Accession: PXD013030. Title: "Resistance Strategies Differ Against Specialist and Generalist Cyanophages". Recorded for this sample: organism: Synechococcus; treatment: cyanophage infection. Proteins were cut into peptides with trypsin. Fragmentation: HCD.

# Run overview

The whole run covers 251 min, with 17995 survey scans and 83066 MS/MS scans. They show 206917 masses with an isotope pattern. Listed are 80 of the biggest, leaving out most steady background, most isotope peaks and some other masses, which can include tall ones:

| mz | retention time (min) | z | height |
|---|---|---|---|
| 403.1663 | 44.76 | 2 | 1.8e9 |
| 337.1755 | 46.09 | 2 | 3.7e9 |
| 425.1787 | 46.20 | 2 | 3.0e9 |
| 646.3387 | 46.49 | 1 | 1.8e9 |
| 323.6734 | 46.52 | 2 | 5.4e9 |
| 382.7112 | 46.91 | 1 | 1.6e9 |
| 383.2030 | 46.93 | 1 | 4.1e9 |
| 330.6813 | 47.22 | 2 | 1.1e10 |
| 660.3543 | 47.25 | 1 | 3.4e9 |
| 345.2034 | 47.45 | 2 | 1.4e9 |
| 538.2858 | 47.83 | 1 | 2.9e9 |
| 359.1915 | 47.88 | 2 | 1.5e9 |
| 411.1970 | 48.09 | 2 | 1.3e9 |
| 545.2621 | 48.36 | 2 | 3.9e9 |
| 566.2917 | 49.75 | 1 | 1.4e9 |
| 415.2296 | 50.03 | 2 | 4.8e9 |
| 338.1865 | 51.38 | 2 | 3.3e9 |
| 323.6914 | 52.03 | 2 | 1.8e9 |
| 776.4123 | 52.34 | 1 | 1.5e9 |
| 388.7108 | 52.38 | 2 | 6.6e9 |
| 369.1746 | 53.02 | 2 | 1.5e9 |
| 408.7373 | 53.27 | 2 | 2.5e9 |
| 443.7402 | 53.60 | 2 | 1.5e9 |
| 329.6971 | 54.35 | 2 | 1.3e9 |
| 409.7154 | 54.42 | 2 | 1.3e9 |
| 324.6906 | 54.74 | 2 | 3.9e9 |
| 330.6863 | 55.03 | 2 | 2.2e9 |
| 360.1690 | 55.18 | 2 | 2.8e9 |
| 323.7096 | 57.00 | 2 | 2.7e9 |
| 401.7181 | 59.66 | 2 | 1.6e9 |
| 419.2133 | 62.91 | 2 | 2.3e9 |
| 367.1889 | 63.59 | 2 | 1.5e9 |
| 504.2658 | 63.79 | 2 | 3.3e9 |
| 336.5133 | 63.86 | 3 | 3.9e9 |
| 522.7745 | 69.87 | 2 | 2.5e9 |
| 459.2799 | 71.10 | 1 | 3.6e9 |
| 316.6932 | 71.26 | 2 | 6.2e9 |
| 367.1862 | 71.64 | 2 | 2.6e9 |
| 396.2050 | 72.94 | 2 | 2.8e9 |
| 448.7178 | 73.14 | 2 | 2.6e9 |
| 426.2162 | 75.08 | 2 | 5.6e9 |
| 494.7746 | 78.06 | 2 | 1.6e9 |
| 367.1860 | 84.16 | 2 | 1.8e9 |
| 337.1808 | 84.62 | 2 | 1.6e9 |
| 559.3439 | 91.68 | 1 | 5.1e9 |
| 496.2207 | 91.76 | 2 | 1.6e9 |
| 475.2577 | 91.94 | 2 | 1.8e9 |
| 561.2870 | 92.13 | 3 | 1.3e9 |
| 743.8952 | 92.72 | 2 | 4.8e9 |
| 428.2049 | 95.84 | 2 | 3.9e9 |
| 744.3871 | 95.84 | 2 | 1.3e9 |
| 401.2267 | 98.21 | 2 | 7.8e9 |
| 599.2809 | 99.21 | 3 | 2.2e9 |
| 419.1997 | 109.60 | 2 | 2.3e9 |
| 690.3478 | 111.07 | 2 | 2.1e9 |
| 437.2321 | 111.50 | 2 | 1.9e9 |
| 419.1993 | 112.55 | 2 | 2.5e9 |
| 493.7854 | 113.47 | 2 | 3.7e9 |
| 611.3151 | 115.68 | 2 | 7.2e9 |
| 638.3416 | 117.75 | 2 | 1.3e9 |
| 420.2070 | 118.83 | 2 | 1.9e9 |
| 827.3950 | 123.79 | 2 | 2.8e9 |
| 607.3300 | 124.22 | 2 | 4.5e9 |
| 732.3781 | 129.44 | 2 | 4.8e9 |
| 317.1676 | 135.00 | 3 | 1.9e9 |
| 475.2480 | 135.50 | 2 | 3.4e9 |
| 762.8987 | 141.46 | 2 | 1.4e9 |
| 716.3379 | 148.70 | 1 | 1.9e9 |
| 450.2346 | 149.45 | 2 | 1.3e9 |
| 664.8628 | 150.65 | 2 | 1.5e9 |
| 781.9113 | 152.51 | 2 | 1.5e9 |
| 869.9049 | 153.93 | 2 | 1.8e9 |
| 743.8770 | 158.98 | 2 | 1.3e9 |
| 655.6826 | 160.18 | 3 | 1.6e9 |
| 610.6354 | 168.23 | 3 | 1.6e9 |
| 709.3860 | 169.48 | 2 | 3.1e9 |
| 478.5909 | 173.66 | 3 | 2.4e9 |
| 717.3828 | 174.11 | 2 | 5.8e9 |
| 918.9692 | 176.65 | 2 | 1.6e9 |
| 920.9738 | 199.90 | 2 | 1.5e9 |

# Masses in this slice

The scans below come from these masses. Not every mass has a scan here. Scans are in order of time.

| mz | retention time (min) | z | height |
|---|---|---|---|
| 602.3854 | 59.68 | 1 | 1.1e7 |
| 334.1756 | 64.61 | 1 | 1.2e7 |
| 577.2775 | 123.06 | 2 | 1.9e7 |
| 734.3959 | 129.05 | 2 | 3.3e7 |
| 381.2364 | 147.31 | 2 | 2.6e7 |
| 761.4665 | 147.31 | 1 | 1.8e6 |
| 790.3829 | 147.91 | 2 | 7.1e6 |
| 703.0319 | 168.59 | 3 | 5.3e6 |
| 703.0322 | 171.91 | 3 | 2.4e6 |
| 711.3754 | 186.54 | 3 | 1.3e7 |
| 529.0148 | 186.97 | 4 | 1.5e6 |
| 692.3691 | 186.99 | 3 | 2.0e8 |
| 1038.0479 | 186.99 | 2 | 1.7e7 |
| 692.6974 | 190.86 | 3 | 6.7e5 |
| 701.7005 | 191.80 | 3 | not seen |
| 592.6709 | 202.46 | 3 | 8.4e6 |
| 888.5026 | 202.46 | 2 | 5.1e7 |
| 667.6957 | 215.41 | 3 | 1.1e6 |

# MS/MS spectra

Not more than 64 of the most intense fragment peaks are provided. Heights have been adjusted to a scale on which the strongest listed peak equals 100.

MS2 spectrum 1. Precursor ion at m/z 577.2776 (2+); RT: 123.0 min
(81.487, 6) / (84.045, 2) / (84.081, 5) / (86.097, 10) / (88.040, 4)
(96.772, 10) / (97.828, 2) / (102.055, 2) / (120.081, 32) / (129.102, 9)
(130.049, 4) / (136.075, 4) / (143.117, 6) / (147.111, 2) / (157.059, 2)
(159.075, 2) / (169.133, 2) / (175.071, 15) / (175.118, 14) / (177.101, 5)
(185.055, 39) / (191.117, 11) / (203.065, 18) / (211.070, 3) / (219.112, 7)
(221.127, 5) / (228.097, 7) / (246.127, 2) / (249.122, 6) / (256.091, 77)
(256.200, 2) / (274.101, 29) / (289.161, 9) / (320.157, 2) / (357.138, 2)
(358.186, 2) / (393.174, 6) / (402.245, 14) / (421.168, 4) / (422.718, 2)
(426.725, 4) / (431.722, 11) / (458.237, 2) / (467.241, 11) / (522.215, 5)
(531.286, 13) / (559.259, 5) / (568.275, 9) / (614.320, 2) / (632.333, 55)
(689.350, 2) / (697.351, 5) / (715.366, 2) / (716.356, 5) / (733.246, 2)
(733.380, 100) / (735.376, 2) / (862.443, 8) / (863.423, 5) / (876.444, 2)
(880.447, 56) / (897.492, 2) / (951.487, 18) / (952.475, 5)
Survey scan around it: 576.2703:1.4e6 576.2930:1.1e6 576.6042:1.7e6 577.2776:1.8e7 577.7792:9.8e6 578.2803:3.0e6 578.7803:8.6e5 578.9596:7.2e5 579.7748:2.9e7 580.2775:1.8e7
Top hit: DSAFTTELNR [secure]
Peak annotations: 84.045 E-H2O immonium | 86.097 L/I immonium | 88.040 a1 | 102.055 E immonium | 120.081 F immonium | 159.075 internal-SA | 175.071 a2 | 175.118 y1 | 185.055 b2-H2O | 191.117 internal-AF-CO | 203.065 b2 | 219.112 internal-AF | 221.127 internal-FT-CO | 249.122 internal-FT | 256.091 b3-H2O | 274.101 b3 | 289.161 y2 | 320.157 internal-AFT | 358.186 y6-H2O^2 | 393.174 a4 | 402.245 y3 | 421.168 b4 | 431.722 y7-H2O^2 | 467.241 y8-H2O^2 | 522.215 b5 | 531.286 y4 | 568.275 precursor-H2O^2 | 614.320 y5-H2O | 632.333 y5 | 715.366 y6-H2O | 716.356 y6-NH3 | 733.380 y6 | 862.443 y7-H2O | 863.423 y7-NH3 | 880.447 y7 | 951.487 y8

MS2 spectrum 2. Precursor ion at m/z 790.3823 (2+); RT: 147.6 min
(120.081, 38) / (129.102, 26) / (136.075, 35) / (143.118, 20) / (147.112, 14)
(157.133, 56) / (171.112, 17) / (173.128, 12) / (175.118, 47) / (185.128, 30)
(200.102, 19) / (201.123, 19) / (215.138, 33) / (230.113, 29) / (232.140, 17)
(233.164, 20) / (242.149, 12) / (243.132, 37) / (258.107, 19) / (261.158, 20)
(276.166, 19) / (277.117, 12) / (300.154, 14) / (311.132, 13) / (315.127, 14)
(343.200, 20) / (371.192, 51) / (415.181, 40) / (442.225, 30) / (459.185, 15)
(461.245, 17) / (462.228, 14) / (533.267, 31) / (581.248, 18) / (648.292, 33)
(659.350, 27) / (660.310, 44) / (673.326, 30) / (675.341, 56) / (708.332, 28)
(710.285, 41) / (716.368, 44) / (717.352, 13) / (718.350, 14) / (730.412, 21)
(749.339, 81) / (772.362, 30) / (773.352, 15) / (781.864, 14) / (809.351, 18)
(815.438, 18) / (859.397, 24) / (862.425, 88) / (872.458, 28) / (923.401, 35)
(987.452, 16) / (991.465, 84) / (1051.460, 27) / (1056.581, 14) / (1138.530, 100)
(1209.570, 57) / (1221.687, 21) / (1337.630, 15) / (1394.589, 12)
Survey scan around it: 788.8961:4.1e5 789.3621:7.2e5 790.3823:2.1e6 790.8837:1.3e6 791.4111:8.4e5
Top hit: LEQAFELTDASAER [secure]
Peak annotations: 120.081 F immonium | 175.118 y1 | 200.102 internal-QA | 215.138 a2 | 230.113 internal-ASA | 243.132 b2 | 258.107 internal-EQ | 277.117 internal-FE | 343.200 a3 | 371.192 b3 | 442.225 b4 | 462.228 y4 | 533.267 y5 | 648.292 y6 | 660.310 y12-H2O^2 | 749.339 y7 | 781.864 precursor-NH3^2 | 862.425 y8 | 991.465 y9 | 1138.530 y10 | 1209.570 y11 | 1337.630 y12

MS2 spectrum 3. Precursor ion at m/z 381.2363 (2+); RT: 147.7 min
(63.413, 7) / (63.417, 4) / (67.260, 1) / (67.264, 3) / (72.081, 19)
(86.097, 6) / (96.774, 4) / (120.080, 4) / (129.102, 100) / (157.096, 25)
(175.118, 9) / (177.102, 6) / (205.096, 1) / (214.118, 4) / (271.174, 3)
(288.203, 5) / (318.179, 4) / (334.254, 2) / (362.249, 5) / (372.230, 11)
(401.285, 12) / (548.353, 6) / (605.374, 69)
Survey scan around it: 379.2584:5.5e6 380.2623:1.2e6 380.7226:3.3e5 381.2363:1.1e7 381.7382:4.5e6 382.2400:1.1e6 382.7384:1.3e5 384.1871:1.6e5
Top hit: GVGFILR [secure]
Peak annotations: 72.081 V immonium | 86.097 L/I immonium | 120.080 F immonium | 129.102 a2 | 157.096 b2 | 175.118 y1 | 177.102 internal-GF-CO | 205.096 internal-GF | 214.118 b3 | 271.174 y2-NH3 | 288.203 y2 | 318.179 internal-GFI | 372.230 precursor-H2O^2 | 401.285 y3 | 548.353 y4 | 605.374 y5

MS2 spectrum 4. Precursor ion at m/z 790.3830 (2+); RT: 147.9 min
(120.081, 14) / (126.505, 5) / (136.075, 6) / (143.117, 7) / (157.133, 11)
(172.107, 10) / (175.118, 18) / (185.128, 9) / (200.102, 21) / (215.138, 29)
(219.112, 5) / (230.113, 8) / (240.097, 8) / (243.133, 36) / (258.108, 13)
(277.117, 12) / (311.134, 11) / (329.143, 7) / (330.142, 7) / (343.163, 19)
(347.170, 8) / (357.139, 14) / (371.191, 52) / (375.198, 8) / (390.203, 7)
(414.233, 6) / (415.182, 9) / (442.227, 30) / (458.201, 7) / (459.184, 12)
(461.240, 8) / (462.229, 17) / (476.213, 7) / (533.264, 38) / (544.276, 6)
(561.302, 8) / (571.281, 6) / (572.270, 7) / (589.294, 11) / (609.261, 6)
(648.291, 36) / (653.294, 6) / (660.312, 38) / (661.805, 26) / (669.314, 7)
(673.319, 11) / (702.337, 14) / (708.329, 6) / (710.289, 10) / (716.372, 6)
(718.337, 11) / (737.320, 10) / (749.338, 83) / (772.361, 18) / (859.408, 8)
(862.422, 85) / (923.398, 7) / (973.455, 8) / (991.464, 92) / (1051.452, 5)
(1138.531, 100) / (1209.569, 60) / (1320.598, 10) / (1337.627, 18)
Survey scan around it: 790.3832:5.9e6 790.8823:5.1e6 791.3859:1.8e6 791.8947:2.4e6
Same precursor as scan 2 and at about the same time. Shared peaks include scan 2's y5, y6, y7, y8, y9, y10, y11 and y12.
Top hit: LEQAFELTDASAER [secure]
Peak annotations: 120.081 F immonium | 172.107 internal-QA-CO | 175.118 y1 | 200.102 internal-QA | 215.138 a2 | 219.112 internal-AF | 230.113 internal-ASA | 240.097 internal-EQ-H2O | 243.133 b2 | 258.108 internal-EQ | 277.117 internal-FE | 311.134 internal-EQA-H2O | 329.143 internal-EQA | 347.170 internal-QAF | 371.191 b3 | 375.198 y3 | 390.203 internal-FEL | 414.233 a4 | 442.227 b4 | 461.240 internal-AFEL | 462.229 y4 | 476.213 internal-EQAF | 533.264 y5 | 561.302 a5 | 571.281 b5-H2O | 572.270 b5-NH3 | 589.294 b5 | 648.291 y6 | 660.312 y12-H2O^2 | 669.314 y12^2 | 718.337 b6 | 749.338 y7 | 862.422 y8 | 973.455 y9-H2O | 991.464 y9 | 1138.531 y10 | 1209.569 y11 | 1320.598 y12-NH3 | 1337.627 y12

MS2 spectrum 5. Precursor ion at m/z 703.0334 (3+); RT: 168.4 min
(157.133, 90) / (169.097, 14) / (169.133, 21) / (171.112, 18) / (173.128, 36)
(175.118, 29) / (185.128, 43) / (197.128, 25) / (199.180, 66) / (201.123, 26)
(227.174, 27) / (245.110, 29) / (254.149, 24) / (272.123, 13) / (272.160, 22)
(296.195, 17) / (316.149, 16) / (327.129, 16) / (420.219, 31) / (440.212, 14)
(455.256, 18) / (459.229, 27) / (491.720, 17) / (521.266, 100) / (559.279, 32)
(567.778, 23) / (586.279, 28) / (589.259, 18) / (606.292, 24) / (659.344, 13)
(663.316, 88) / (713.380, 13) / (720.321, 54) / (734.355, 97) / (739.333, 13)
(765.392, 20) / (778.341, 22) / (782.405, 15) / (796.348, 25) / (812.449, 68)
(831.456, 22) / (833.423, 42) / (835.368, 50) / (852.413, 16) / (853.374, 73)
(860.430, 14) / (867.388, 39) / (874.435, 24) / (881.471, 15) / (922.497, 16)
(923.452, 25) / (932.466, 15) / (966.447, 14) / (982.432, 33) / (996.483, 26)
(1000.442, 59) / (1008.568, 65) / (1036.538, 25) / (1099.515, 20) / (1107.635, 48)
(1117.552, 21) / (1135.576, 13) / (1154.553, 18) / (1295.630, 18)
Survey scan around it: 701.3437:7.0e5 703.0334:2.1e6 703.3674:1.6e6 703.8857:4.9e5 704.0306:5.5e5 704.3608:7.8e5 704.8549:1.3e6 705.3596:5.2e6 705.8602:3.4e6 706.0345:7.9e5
Top hit: LIDQDKVPVVFGGW[Dioxidation]TSASR [probable]
Peak annotations: 169.133 internal-VP-CO | 175.118 y1 | 197.128 internal-VP | 199.180 a2 | 227.174 b2 | 296.195 internal-VPV | 420.219 y4 | 455.256 b8^2 | 491.720 y9-H2O^2 | 521.266 y5 | 713.380 b6 | 739.333 y6 | 778.341 y7-H2O | 796.348 y7 | 812.449 b7 | 835.368 y8-H2O | 853.374 y8 | 874.435 y16-H2O^2 | 982.432 y9-H2O | 1000.442 y9 | 1008.568 b9 | 1099.515 y10 | 1107.635 b10 | 1295.630 y12

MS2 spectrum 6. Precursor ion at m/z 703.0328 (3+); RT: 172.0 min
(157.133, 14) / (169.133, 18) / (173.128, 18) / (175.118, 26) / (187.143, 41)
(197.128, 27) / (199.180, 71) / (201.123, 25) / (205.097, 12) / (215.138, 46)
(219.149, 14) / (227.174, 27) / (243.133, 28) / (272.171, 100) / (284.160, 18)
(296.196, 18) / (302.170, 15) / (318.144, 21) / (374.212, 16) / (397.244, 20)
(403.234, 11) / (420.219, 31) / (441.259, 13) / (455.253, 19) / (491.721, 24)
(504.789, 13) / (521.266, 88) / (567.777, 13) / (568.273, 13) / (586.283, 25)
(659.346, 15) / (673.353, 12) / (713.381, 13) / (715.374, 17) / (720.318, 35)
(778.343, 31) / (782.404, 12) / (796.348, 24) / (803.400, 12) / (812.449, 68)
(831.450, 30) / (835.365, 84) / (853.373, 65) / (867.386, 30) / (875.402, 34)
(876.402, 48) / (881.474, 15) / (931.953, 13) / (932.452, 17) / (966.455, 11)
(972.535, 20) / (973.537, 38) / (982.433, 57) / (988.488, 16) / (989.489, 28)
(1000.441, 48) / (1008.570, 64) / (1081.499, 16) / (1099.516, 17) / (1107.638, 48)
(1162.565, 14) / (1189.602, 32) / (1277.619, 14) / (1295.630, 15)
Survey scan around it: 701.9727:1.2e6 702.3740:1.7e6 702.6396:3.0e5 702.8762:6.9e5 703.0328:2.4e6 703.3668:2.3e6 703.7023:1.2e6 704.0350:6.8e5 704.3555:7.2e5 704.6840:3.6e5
Same precursor as scan 5, but 4 min later. The peaks in common include scan 5's b10, y1, y4, y5, y8, y9, y10 and y12.
Top hit: LIDQDKVPVVFGGW[Dioxidation]TSASR [probable]
Peak annotations: 169.133 internal-VP-CO | 175.118 y1 | 197.128 internal-VP | 199.180 a2 | 205.097 internal-FG | 227.174 b2 | 296.196 internal-VPV | 403.234 internal-VVFG | 420.219 y4 | 455.253 b8^2 | 491.721 y9-H2O^2 | 504.789 b9^2 | 521.266 y5 | 713.381 b6 | 778.343 y7-H2O | 812.449 b7 | 835.365 y8-H2O | 853.373 y8 | 931.953 y17-H2O^2 | 932.452 y17-NH3^2 | 982.433 y9-H2O | 988.488 y18-H2O^2 | 1000.441 y9 | 1008.570 b9 | 1081.499 y10-H2O | 1099.516 y10 | 1107.638 b10 | 1277.619 y12-H2O | 1295.630 y12

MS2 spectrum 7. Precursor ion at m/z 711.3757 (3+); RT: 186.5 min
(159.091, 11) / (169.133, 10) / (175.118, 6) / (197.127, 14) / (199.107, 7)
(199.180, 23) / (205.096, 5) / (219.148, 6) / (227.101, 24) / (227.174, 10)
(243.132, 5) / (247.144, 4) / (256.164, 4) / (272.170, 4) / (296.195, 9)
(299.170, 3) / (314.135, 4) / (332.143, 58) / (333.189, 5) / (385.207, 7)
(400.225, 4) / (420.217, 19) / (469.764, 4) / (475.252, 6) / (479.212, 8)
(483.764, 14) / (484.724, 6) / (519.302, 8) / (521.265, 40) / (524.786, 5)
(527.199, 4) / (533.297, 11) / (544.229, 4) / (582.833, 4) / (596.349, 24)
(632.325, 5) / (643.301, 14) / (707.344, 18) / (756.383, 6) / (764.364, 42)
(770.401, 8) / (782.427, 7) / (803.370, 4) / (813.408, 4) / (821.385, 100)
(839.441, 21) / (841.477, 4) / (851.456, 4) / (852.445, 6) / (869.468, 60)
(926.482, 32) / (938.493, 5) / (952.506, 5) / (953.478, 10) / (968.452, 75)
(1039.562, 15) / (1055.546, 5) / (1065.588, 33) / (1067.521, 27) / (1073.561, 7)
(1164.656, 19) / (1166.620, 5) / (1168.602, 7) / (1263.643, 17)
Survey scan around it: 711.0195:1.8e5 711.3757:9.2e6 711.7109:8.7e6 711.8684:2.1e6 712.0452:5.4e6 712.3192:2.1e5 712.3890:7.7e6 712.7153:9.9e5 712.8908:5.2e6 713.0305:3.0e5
Against scan 5, the neutral mass is about 25.03 Da heavier. Recurring here: that scan's b2, y1, y4 and y5. Shifted by that mass: that scan's y6 to 764.364 (y7 here), y7 to 821.385 (y8 here).
Top hit: LIDQDK[Carbamidomethyl]VPVVFGGWTSASR [uncertain]; alternatively LID[Carbamidomethyl]QDKVPVVFGGWTSASR [outside chance]; alternatively LIDQD[Carbamidomethyl]KVPVVFGGWTSASR [outside chance]
These differ only in where the modification sits.
Peak annotations, assuming the first: 159.091 W immonium | 169.133 internal-VP-CO | 175.118 y1 | 197.127 internal-VP | 199.180 a2 | 205.096 internal-FG | 219.148 internal-VF-CO | 227.174 b2 | 247.144 internal-VF | 296.195 internal-VPV | 333.189 y3 | 420.217 y4 | 475.252 b8-NH3^2 | 483.764 b8^2 | 521.265 y5 | 524.786 b9-NH3^2 | 533.297 b9^2 | 582.833 b10^2 | 632.325 y12^2 | 707.344 y6 | 764.364 y7 | 770.401 b6 | 803.370 y8-H2O | 821.385 y8 | 841.477 a7 | 851.456 b7-H2O | 852.445 b7-NH3 | 869.468 b7 | 953.478 y17^2 | 968.452 y9 | 1065.588 b9 | 1067.521 y10 | 1164.656 b10 | 1263.643 y12

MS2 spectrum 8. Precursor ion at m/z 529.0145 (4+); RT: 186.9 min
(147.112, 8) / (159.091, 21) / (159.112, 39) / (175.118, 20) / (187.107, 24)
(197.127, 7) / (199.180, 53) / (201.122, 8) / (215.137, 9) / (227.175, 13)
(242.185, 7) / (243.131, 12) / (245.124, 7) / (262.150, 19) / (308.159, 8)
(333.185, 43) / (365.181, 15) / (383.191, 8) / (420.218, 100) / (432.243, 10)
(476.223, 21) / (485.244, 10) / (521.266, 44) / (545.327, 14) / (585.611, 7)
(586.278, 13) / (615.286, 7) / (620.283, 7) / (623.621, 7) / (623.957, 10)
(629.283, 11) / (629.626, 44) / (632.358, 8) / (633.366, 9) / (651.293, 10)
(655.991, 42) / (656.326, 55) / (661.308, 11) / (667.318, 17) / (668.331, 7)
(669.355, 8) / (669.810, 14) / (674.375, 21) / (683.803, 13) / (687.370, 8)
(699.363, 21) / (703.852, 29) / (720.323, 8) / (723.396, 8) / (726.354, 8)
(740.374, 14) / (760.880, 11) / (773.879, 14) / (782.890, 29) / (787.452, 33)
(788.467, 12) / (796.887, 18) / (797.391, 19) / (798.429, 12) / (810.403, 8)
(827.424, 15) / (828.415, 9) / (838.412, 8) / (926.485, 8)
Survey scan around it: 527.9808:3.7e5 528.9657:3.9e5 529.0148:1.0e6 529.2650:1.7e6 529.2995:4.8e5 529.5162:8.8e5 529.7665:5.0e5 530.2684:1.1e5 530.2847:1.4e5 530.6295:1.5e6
Top hit: LIDQDKVPVVFGGWTSASR, carrying a calcium ion in place of two protons (+37.947 Da) at an undetermined site [uncertain]
Peak annotations: 159.091 W immonium | 175.118 y1 | 197.127 internal-VP | 199.180 a2 | 227.175 b2 | 245.124 y2-NH3 | 262.150 y2 | 333.185 y3 | 420.218 y4 | 476.223 y9-NH3^2 | 521.266 y5 | 629.626 y17^3 | 667.318 y18^3 | 703.852 b13^2 | 796.887 b14^2 | 797.391 b14^2 M+1 | 838.412 b15-H2O^2

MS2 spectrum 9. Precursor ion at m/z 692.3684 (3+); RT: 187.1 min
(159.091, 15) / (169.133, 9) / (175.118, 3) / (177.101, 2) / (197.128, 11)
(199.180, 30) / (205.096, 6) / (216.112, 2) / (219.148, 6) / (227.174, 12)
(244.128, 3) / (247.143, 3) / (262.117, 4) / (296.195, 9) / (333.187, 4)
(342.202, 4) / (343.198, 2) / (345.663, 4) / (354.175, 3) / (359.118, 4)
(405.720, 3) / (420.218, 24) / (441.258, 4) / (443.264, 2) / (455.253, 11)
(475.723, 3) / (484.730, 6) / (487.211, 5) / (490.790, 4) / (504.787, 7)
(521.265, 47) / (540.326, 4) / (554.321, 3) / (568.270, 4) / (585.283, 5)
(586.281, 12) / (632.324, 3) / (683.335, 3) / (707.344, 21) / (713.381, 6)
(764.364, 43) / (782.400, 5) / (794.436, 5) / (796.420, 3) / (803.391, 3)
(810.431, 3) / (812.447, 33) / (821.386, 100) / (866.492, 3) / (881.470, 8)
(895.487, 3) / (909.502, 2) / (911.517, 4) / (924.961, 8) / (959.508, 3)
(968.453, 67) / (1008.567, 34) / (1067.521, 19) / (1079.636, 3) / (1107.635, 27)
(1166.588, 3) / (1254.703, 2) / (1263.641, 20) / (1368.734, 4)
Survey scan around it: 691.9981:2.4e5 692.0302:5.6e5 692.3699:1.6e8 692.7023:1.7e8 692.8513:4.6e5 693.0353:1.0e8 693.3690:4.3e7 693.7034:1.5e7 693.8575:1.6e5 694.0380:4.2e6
Relative to scan 6, the neutral mass is about 31.99 Da lighter. Recurring here: scan 6's b7, b8^2, b9, b9^2, b10, y1, y4 and y5. Shifted by that mass: scan 6's y8 to 821.386, y9 to 968.453, y10 to 1067.521, y12 to 1263.641.
Top hit: LIDQDKVPVVFGGWTSASR [secure]
Peak annotations: 159.091 W immonium | 169.133 internal-VP-CO | 175.118 y1 | 177.101 internal-FG-CO | 197.128 internal-VP | 199.180 a2 | 205.096 internal-FG | 219.148 internal-VF-CO | 227.174 b2 | 244.128 internal-DK | 247.143 internal-VF | 262.117 internal-FGG | 296.195 internal-VPV | 333.187 y3 | 342.202 b3 | 343.198 internal-DKV | 345.663 y6-NH3^2 | 354.175 y6^2 | 359.118 internal-DQD | 420.218 y4 | 443.264 internal-PVVF | 455.253 b8^2 | 475.723 y9-H2O^2 | 484.730 y9^2 | 487.211 internal-DQDK | 504.787 b9^2 | 521.265 y5 | 554.321 b10^2 | 585.283 b5 | 632.324 y12^2 | 707.344 y6 | 713.381 b6 | 764.364 y7 | 794.436 b7-H2O | 812.447 b7 | 821.386 y8 | 909.502 b8 | 924.961 y17^2 | 968.453 y9 | 1008.567 b9 | 1067.521 y10 | 1079.636 a10 | 1107.635 b10 | 1166.588 y11 | 1254.703 b11 | 1263.641 y12 | 1368.734 b13

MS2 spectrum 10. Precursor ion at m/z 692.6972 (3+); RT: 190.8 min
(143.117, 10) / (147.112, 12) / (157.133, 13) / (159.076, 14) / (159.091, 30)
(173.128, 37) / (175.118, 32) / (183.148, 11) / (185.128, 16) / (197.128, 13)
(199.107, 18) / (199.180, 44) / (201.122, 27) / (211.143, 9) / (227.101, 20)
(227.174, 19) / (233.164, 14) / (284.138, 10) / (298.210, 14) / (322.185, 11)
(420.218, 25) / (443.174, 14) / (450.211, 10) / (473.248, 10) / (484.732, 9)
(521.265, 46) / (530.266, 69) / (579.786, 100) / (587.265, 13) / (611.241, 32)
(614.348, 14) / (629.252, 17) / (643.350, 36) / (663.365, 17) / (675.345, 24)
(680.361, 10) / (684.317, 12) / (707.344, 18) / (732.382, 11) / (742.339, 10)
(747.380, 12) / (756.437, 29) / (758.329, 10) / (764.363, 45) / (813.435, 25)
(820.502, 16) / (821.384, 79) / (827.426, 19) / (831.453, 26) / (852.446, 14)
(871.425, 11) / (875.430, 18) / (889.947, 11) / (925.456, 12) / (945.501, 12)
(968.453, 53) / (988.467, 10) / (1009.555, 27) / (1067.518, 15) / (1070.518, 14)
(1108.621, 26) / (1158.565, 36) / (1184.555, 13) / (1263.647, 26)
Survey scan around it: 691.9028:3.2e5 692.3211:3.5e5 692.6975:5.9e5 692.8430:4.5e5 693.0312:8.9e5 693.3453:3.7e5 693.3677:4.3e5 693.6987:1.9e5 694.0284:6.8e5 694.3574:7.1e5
Compared with scan 9, the neutral mass is about 0.99 Da heavier. The peaks in common include scan 9's y5, y6, y7, y8, y9, y9^2, y10 and y12. Shifted by that mass, divided by the ion's charge: that scan's b7 to 813.435, b9 to 1009.555, b10 to 1108.621, y17^2 to 925.456.
Top hit: LIDQ[Deamidated]DKVPVVFGGWTSASR [probable]
Peak annotations: 159.091 W immonium | 175.118 y1 | 199.180 a2 | 227.174 b2 | 420.218 y4 | 484.732 y9^2 | 521.265 y5 | 707.344 y6 | 764.363 y7 | 813.435 b7 | 821.384 y8 | 925.456 y17^2 | 968.453 y9 | 1009.555 b9 | 1067.518 y10 | 1108.621 b10 | 1263.647 y12

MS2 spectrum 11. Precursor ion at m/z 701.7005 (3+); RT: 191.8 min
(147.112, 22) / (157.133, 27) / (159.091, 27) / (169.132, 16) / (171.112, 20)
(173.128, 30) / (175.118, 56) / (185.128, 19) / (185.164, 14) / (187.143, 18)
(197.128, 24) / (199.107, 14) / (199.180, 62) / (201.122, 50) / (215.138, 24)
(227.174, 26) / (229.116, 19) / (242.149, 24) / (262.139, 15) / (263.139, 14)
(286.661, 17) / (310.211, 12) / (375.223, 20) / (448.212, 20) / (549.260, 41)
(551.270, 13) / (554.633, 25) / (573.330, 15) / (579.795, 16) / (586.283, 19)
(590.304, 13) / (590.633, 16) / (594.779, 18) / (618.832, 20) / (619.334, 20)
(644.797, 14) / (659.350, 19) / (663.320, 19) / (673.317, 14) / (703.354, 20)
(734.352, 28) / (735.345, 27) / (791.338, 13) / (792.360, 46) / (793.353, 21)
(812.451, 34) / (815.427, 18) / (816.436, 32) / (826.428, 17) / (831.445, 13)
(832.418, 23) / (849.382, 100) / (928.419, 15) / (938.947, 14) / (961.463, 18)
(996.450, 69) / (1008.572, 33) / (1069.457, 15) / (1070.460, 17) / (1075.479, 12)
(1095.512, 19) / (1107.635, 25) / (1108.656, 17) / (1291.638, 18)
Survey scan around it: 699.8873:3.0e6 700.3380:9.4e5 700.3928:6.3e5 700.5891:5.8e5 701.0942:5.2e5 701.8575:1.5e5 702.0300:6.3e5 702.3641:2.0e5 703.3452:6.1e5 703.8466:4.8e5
Top hit: LIDQDKVPVVFGGWTSAS[Formyl]R [uncertain]; alternatively LIDQDKVPVVFGGWTS[Formyl]ASR [uncertain]
These differ only in where the modification sits.
Peak annotations, assuming the first: 159.091 W immonium | 169.132 internal-VP-CO | 175.118 y1 | 197.128 internal-VP | 199.180 a2 | 201.122 internal-ID-CO | 227.174 b2 | 229.116 internal-ID | 448.212 y4 | 549.260 y5 | 735.345 y6 | 792.360 y7 | 812.451 b7 | 849.382 y8 | 996.450 y9 | 1008.572 b9 | 1095.512 y10 | 1107.635 b10 | 1291.638 y12

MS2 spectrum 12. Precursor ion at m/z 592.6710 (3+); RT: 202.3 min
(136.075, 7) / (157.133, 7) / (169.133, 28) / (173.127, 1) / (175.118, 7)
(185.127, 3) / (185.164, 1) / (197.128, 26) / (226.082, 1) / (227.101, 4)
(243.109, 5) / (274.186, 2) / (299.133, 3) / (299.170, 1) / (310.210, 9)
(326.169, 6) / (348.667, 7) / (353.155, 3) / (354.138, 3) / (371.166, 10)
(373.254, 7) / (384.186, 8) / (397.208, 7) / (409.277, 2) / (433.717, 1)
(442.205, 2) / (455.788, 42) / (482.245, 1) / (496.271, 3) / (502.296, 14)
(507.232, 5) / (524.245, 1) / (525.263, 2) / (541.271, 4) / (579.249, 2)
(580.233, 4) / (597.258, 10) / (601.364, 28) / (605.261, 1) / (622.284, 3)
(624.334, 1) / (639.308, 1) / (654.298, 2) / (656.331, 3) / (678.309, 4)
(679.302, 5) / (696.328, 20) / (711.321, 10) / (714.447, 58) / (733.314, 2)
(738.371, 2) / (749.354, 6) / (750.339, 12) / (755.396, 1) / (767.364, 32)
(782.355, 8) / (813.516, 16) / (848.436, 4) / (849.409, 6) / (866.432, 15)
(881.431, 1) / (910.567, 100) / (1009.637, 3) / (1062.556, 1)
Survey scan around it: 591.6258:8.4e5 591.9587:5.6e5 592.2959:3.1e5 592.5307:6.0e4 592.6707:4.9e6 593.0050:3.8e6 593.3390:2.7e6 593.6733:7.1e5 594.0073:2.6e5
Top hit: QNQPEVAVPVLVEVVR [secure]
Peak annotations: 169.133 internal-VP-CO | 175.118 y1 | 197.128 internal-VP | 226.082 b2-NH3 | 227.101 internal-PE | 243.109 b2 | 274.186 y2 | 310.210 internal-PVL | 326.169 internal-PEV | 353.155 b3-H2O | 354.138 b3-NH3 | 371.166 b3 | 373.254 y3 | 397.208 internal-PEVA | 409.277 internal-VPVL | 455.788 y8^2 | 496.271 internal-PEVAV | 502.296 y4 | 579.249 b5-H2O | 580.233 b5-NH3 | 597.258 b5 | 601.364 y5 | 679.302 b6-NH3 | 696.328 b6 | 714.447 y6 | 749.354 b7-H2O | 750.339 b7-NH3 | 767.364 b7 | 813.516 y7 | 849.409 b8-NH3 | 866.432 b8 | 910.567 y8 | 1009.637 y9 | 1062.556 b10

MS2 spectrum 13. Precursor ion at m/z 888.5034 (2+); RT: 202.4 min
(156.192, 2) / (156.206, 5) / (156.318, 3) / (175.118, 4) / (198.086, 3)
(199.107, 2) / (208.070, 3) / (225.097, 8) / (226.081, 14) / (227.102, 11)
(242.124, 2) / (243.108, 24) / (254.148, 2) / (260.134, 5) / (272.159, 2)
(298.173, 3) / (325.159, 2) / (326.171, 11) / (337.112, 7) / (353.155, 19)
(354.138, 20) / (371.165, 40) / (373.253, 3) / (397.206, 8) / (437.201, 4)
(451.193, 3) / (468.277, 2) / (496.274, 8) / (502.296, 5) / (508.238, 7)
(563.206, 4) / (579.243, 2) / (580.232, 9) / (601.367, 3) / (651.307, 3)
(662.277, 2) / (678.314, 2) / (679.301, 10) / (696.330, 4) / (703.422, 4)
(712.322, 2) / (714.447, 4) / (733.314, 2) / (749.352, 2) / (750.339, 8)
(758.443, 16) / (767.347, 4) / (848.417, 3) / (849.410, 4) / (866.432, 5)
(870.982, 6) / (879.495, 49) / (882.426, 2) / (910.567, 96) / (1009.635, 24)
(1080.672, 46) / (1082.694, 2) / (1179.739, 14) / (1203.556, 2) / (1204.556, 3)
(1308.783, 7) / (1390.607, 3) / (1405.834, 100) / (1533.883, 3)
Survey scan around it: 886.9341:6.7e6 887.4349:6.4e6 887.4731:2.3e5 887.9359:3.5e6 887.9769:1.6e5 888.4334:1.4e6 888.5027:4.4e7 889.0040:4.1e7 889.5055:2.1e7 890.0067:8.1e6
Same neutral mass as scan 12, in a different charge state and at about the same time. Shared peaks include that scan's b8, y1, y3, y4, y5, y6, y8 and y9.
Top hit: QNQPEVAVPVLVEVVR [secure]
Peak annotations: 175.118 y1 | 199.107 internal-PE-CO | 225.097 b2-H2O | 226.081 b2-NH3 | 227.102 internal-PE | 243.108 b2 | 326.171 internal-PEV | 353.155 b3-H2O | 354.138 b3-NH3 | 371.165 b3 | 373.253 y3 | 397.206 internal-PEVA | 451.193 b4-NH3 | 496.274 internal-PEVAV | 502.296 y4 | 579.243 b5-H2O | 580.232 b5-NH3 | 601.367 y5 | 678.314 b6-H2O | 679.301 b6-NH3 | 696.330 b6 | 703.422 y13^2 | 714.447 y6 | 749.352 b7-H2O | 750.339 b7-NH3 | 758.443 y14-H2O^2 | 848.417 b8-H2O | 849.410 b8-NH3 | 866.432 b8 | 879.495 precursor-H2O^2 | 910.567 y8 | 1009.635 y9 | 1080.672 y10 | 1179.739 y11 | 1308.783 y12 | 1405.834 y13 | 1533.883 y14

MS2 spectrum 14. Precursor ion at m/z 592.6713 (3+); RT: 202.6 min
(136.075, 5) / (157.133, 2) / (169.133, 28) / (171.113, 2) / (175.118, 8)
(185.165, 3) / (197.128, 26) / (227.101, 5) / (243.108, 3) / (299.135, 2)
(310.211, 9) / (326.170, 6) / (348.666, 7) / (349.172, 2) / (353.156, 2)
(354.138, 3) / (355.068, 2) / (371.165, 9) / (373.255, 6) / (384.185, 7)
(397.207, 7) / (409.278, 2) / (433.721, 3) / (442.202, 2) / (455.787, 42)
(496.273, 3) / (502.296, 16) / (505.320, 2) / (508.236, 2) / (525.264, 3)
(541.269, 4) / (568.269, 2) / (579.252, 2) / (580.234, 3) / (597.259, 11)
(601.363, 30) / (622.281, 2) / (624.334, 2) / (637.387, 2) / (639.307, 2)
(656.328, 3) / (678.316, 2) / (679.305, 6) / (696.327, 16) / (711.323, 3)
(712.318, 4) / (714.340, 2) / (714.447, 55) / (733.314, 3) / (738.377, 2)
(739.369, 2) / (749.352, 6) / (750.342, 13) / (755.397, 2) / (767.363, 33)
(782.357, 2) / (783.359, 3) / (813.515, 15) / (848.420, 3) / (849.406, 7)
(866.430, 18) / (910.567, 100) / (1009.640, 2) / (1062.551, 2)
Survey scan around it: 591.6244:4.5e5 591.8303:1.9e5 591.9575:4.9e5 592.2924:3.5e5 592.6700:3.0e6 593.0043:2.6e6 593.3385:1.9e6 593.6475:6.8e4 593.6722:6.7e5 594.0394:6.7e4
The same neutral mass as scan 13, in a different charge state and at about the same time. Shared peaks include that scan's b8, y1, y3, y4, y5, y6, y8 and y9.
Top hit: QNQPEVAVPVLVEVVR [secure]
Peak annotations: 169.133 internal-VP-CO | 171.113 internal-VA | 175.118 y1 | 197.128 internal-VP | 227.101 internal-PE | 243.108 b2 | 310.211 internal-PVL | 326.170 internal-PEV | 353.156 b3-H2O | 354.138 b3-NH3 | 371.165 b3 | 373.255 y3 | 397.207 internal-PEVA | 409.278 internal-VPVL | 455.787 y8^2 | 496.273 internal-PEVAV | 502.296 y4 | 505.320 y9^2 | 579.252 b5-H2O | 580.234 b5-NH3 | 597.259 b5 | 601.363 y5 | 637.387 internal-PVLVEV | 678.316 b6-H2O | 679.305 b6-NH3 | 696.327 b6 | 714.447 y6 | 739.369 a7 | 749.352 b7-H2O | 750.342 b7-NH3 | 767.363 b7 | 813.515 y7 | 848.420 b8-H2O | 849.406 b8-NH3 | 866.430 b8 | 910.567 y8 | 1009.640 y9 | 1062.551 b10

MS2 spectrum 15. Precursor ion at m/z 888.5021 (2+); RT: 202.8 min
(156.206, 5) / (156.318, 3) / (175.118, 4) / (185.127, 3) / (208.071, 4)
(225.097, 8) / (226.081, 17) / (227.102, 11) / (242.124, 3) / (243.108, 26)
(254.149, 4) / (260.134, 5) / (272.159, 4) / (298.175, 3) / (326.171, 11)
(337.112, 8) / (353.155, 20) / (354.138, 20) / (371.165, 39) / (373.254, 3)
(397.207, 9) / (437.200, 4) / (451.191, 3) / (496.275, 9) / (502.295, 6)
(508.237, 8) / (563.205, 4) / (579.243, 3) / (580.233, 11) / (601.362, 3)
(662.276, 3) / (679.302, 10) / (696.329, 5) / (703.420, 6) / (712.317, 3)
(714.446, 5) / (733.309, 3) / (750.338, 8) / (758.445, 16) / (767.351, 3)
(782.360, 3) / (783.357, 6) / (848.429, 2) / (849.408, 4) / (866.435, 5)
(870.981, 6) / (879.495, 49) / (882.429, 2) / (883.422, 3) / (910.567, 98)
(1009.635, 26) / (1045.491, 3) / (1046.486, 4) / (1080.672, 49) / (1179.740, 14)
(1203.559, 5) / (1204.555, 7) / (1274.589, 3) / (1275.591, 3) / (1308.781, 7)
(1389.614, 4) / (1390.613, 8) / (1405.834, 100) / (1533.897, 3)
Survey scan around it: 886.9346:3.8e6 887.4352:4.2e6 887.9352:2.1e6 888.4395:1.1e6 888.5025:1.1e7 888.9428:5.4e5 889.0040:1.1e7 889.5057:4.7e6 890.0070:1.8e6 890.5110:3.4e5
Same neutral mass as scan 12, at another charge and at about the same time. The peaks in common include scan 12's b8, y1, y3, y4, y5, y6, y8 and y9.
Top hit: QNQPEVAVPVLVEVVR [secure]
Peak annotations: 175.118 y1 | 225.097 b2-H2O | 226.081 b2-NH3 | 227.102 internal-PE | 243.108 b2 | 326.171 internal-PEV | 353.155 b3-H2O | 354.138 b3-NH3 | 371.165 b3 | 373.254 y3 | 397.207 internal-PEVA | 451.191 b4-NH3 | 496.275 internal-PEVAV | 502.295 y4 | 579.243 b5-H2O | 580.233 b5-NH3 | 601.362 y5 | 679.302 b6-NH3 | 696.329 b6 | 703.420 y13^2 | 714.446 y6 | 750.338 b7-NH3 | 758.445 y14-H2O^2 | 848.429 b8-H2O | 849.408 b8-NH3 | 866.435 b8 | 879.495 precursor-H2O^2 | 910.567 y8 | 1009.635 y9 | 1080.672 y10 | 1179.740 y11 | 1308.781 y12 | 1405.834 y13 | 1533.897 y14

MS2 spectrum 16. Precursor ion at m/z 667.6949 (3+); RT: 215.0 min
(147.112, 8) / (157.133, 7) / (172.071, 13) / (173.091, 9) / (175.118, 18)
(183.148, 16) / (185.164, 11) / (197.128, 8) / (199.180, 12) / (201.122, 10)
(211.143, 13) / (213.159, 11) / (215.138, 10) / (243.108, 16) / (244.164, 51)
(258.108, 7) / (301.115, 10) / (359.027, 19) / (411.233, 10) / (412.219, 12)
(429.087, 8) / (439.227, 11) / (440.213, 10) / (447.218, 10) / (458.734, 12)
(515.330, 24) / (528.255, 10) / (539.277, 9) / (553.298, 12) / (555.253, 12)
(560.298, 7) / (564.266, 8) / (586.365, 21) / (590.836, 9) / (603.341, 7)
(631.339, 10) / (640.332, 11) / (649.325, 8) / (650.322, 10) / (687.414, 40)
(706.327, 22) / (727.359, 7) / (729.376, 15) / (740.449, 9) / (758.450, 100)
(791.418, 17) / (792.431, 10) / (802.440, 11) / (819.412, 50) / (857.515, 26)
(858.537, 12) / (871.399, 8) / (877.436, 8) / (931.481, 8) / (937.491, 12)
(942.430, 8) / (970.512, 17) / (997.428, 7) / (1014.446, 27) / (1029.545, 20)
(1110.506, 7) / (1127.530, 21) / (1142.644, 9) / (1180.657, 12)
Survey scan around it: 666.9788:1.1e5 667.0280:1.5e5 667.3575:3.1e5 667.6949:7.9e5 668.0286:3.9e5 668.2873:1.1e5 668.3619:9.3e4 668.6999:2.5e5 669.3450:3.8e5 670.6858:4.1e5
Top hit: unassigned

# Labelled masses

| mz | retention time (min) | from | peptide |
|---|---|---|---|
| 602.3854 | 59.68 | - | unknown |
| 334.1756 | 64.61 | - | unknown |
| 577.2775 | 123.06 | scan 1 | DSAFTTELNR |
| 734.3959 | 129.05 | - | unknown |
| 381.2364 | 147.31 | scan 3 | GVGFILR |
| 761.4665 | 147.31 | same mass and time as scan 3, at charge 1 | GVGFILR |
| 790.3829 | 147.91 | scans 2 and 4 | LEQAFELTDASAER |
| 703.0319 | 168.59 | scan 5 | LIDQDKVPVVFGGW[Dioxidation]TSASR |
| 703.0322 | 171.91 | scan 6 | LIDQDKVPVVFGGW[Dioxidation]TSASR |
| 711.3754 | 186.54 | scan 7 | LIDQDK[Carbamidomethyl]VPVVFGGWTSASR (uncertain) |
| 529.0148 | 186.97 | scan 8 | LIDQDKVPVVFGGWTSASR plus a calcium ion in place of two protons (+37.947 Da), site not determined (only a guess) |
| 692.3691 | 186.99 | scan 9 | LIDQDKVPVVFGGWTSASR |
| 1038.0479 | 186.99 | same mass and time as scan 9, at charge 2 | LIDQDKVPVVFGGWTSASR |
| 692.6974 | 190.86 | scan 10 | LIDQ[Deamidated]DKVPVVFGGWTSASR |
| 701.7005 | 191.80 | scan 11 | LIDQDKVPVVFGGWTSAS[Formyl]R (site uncertain) |
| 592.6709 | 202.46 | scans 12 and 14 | QNQPEVAVPVLVEVVR |
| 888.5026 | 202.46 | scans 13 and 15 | QNQPEVAVPVLVEVVR |
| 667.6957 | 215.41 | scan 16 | unknown |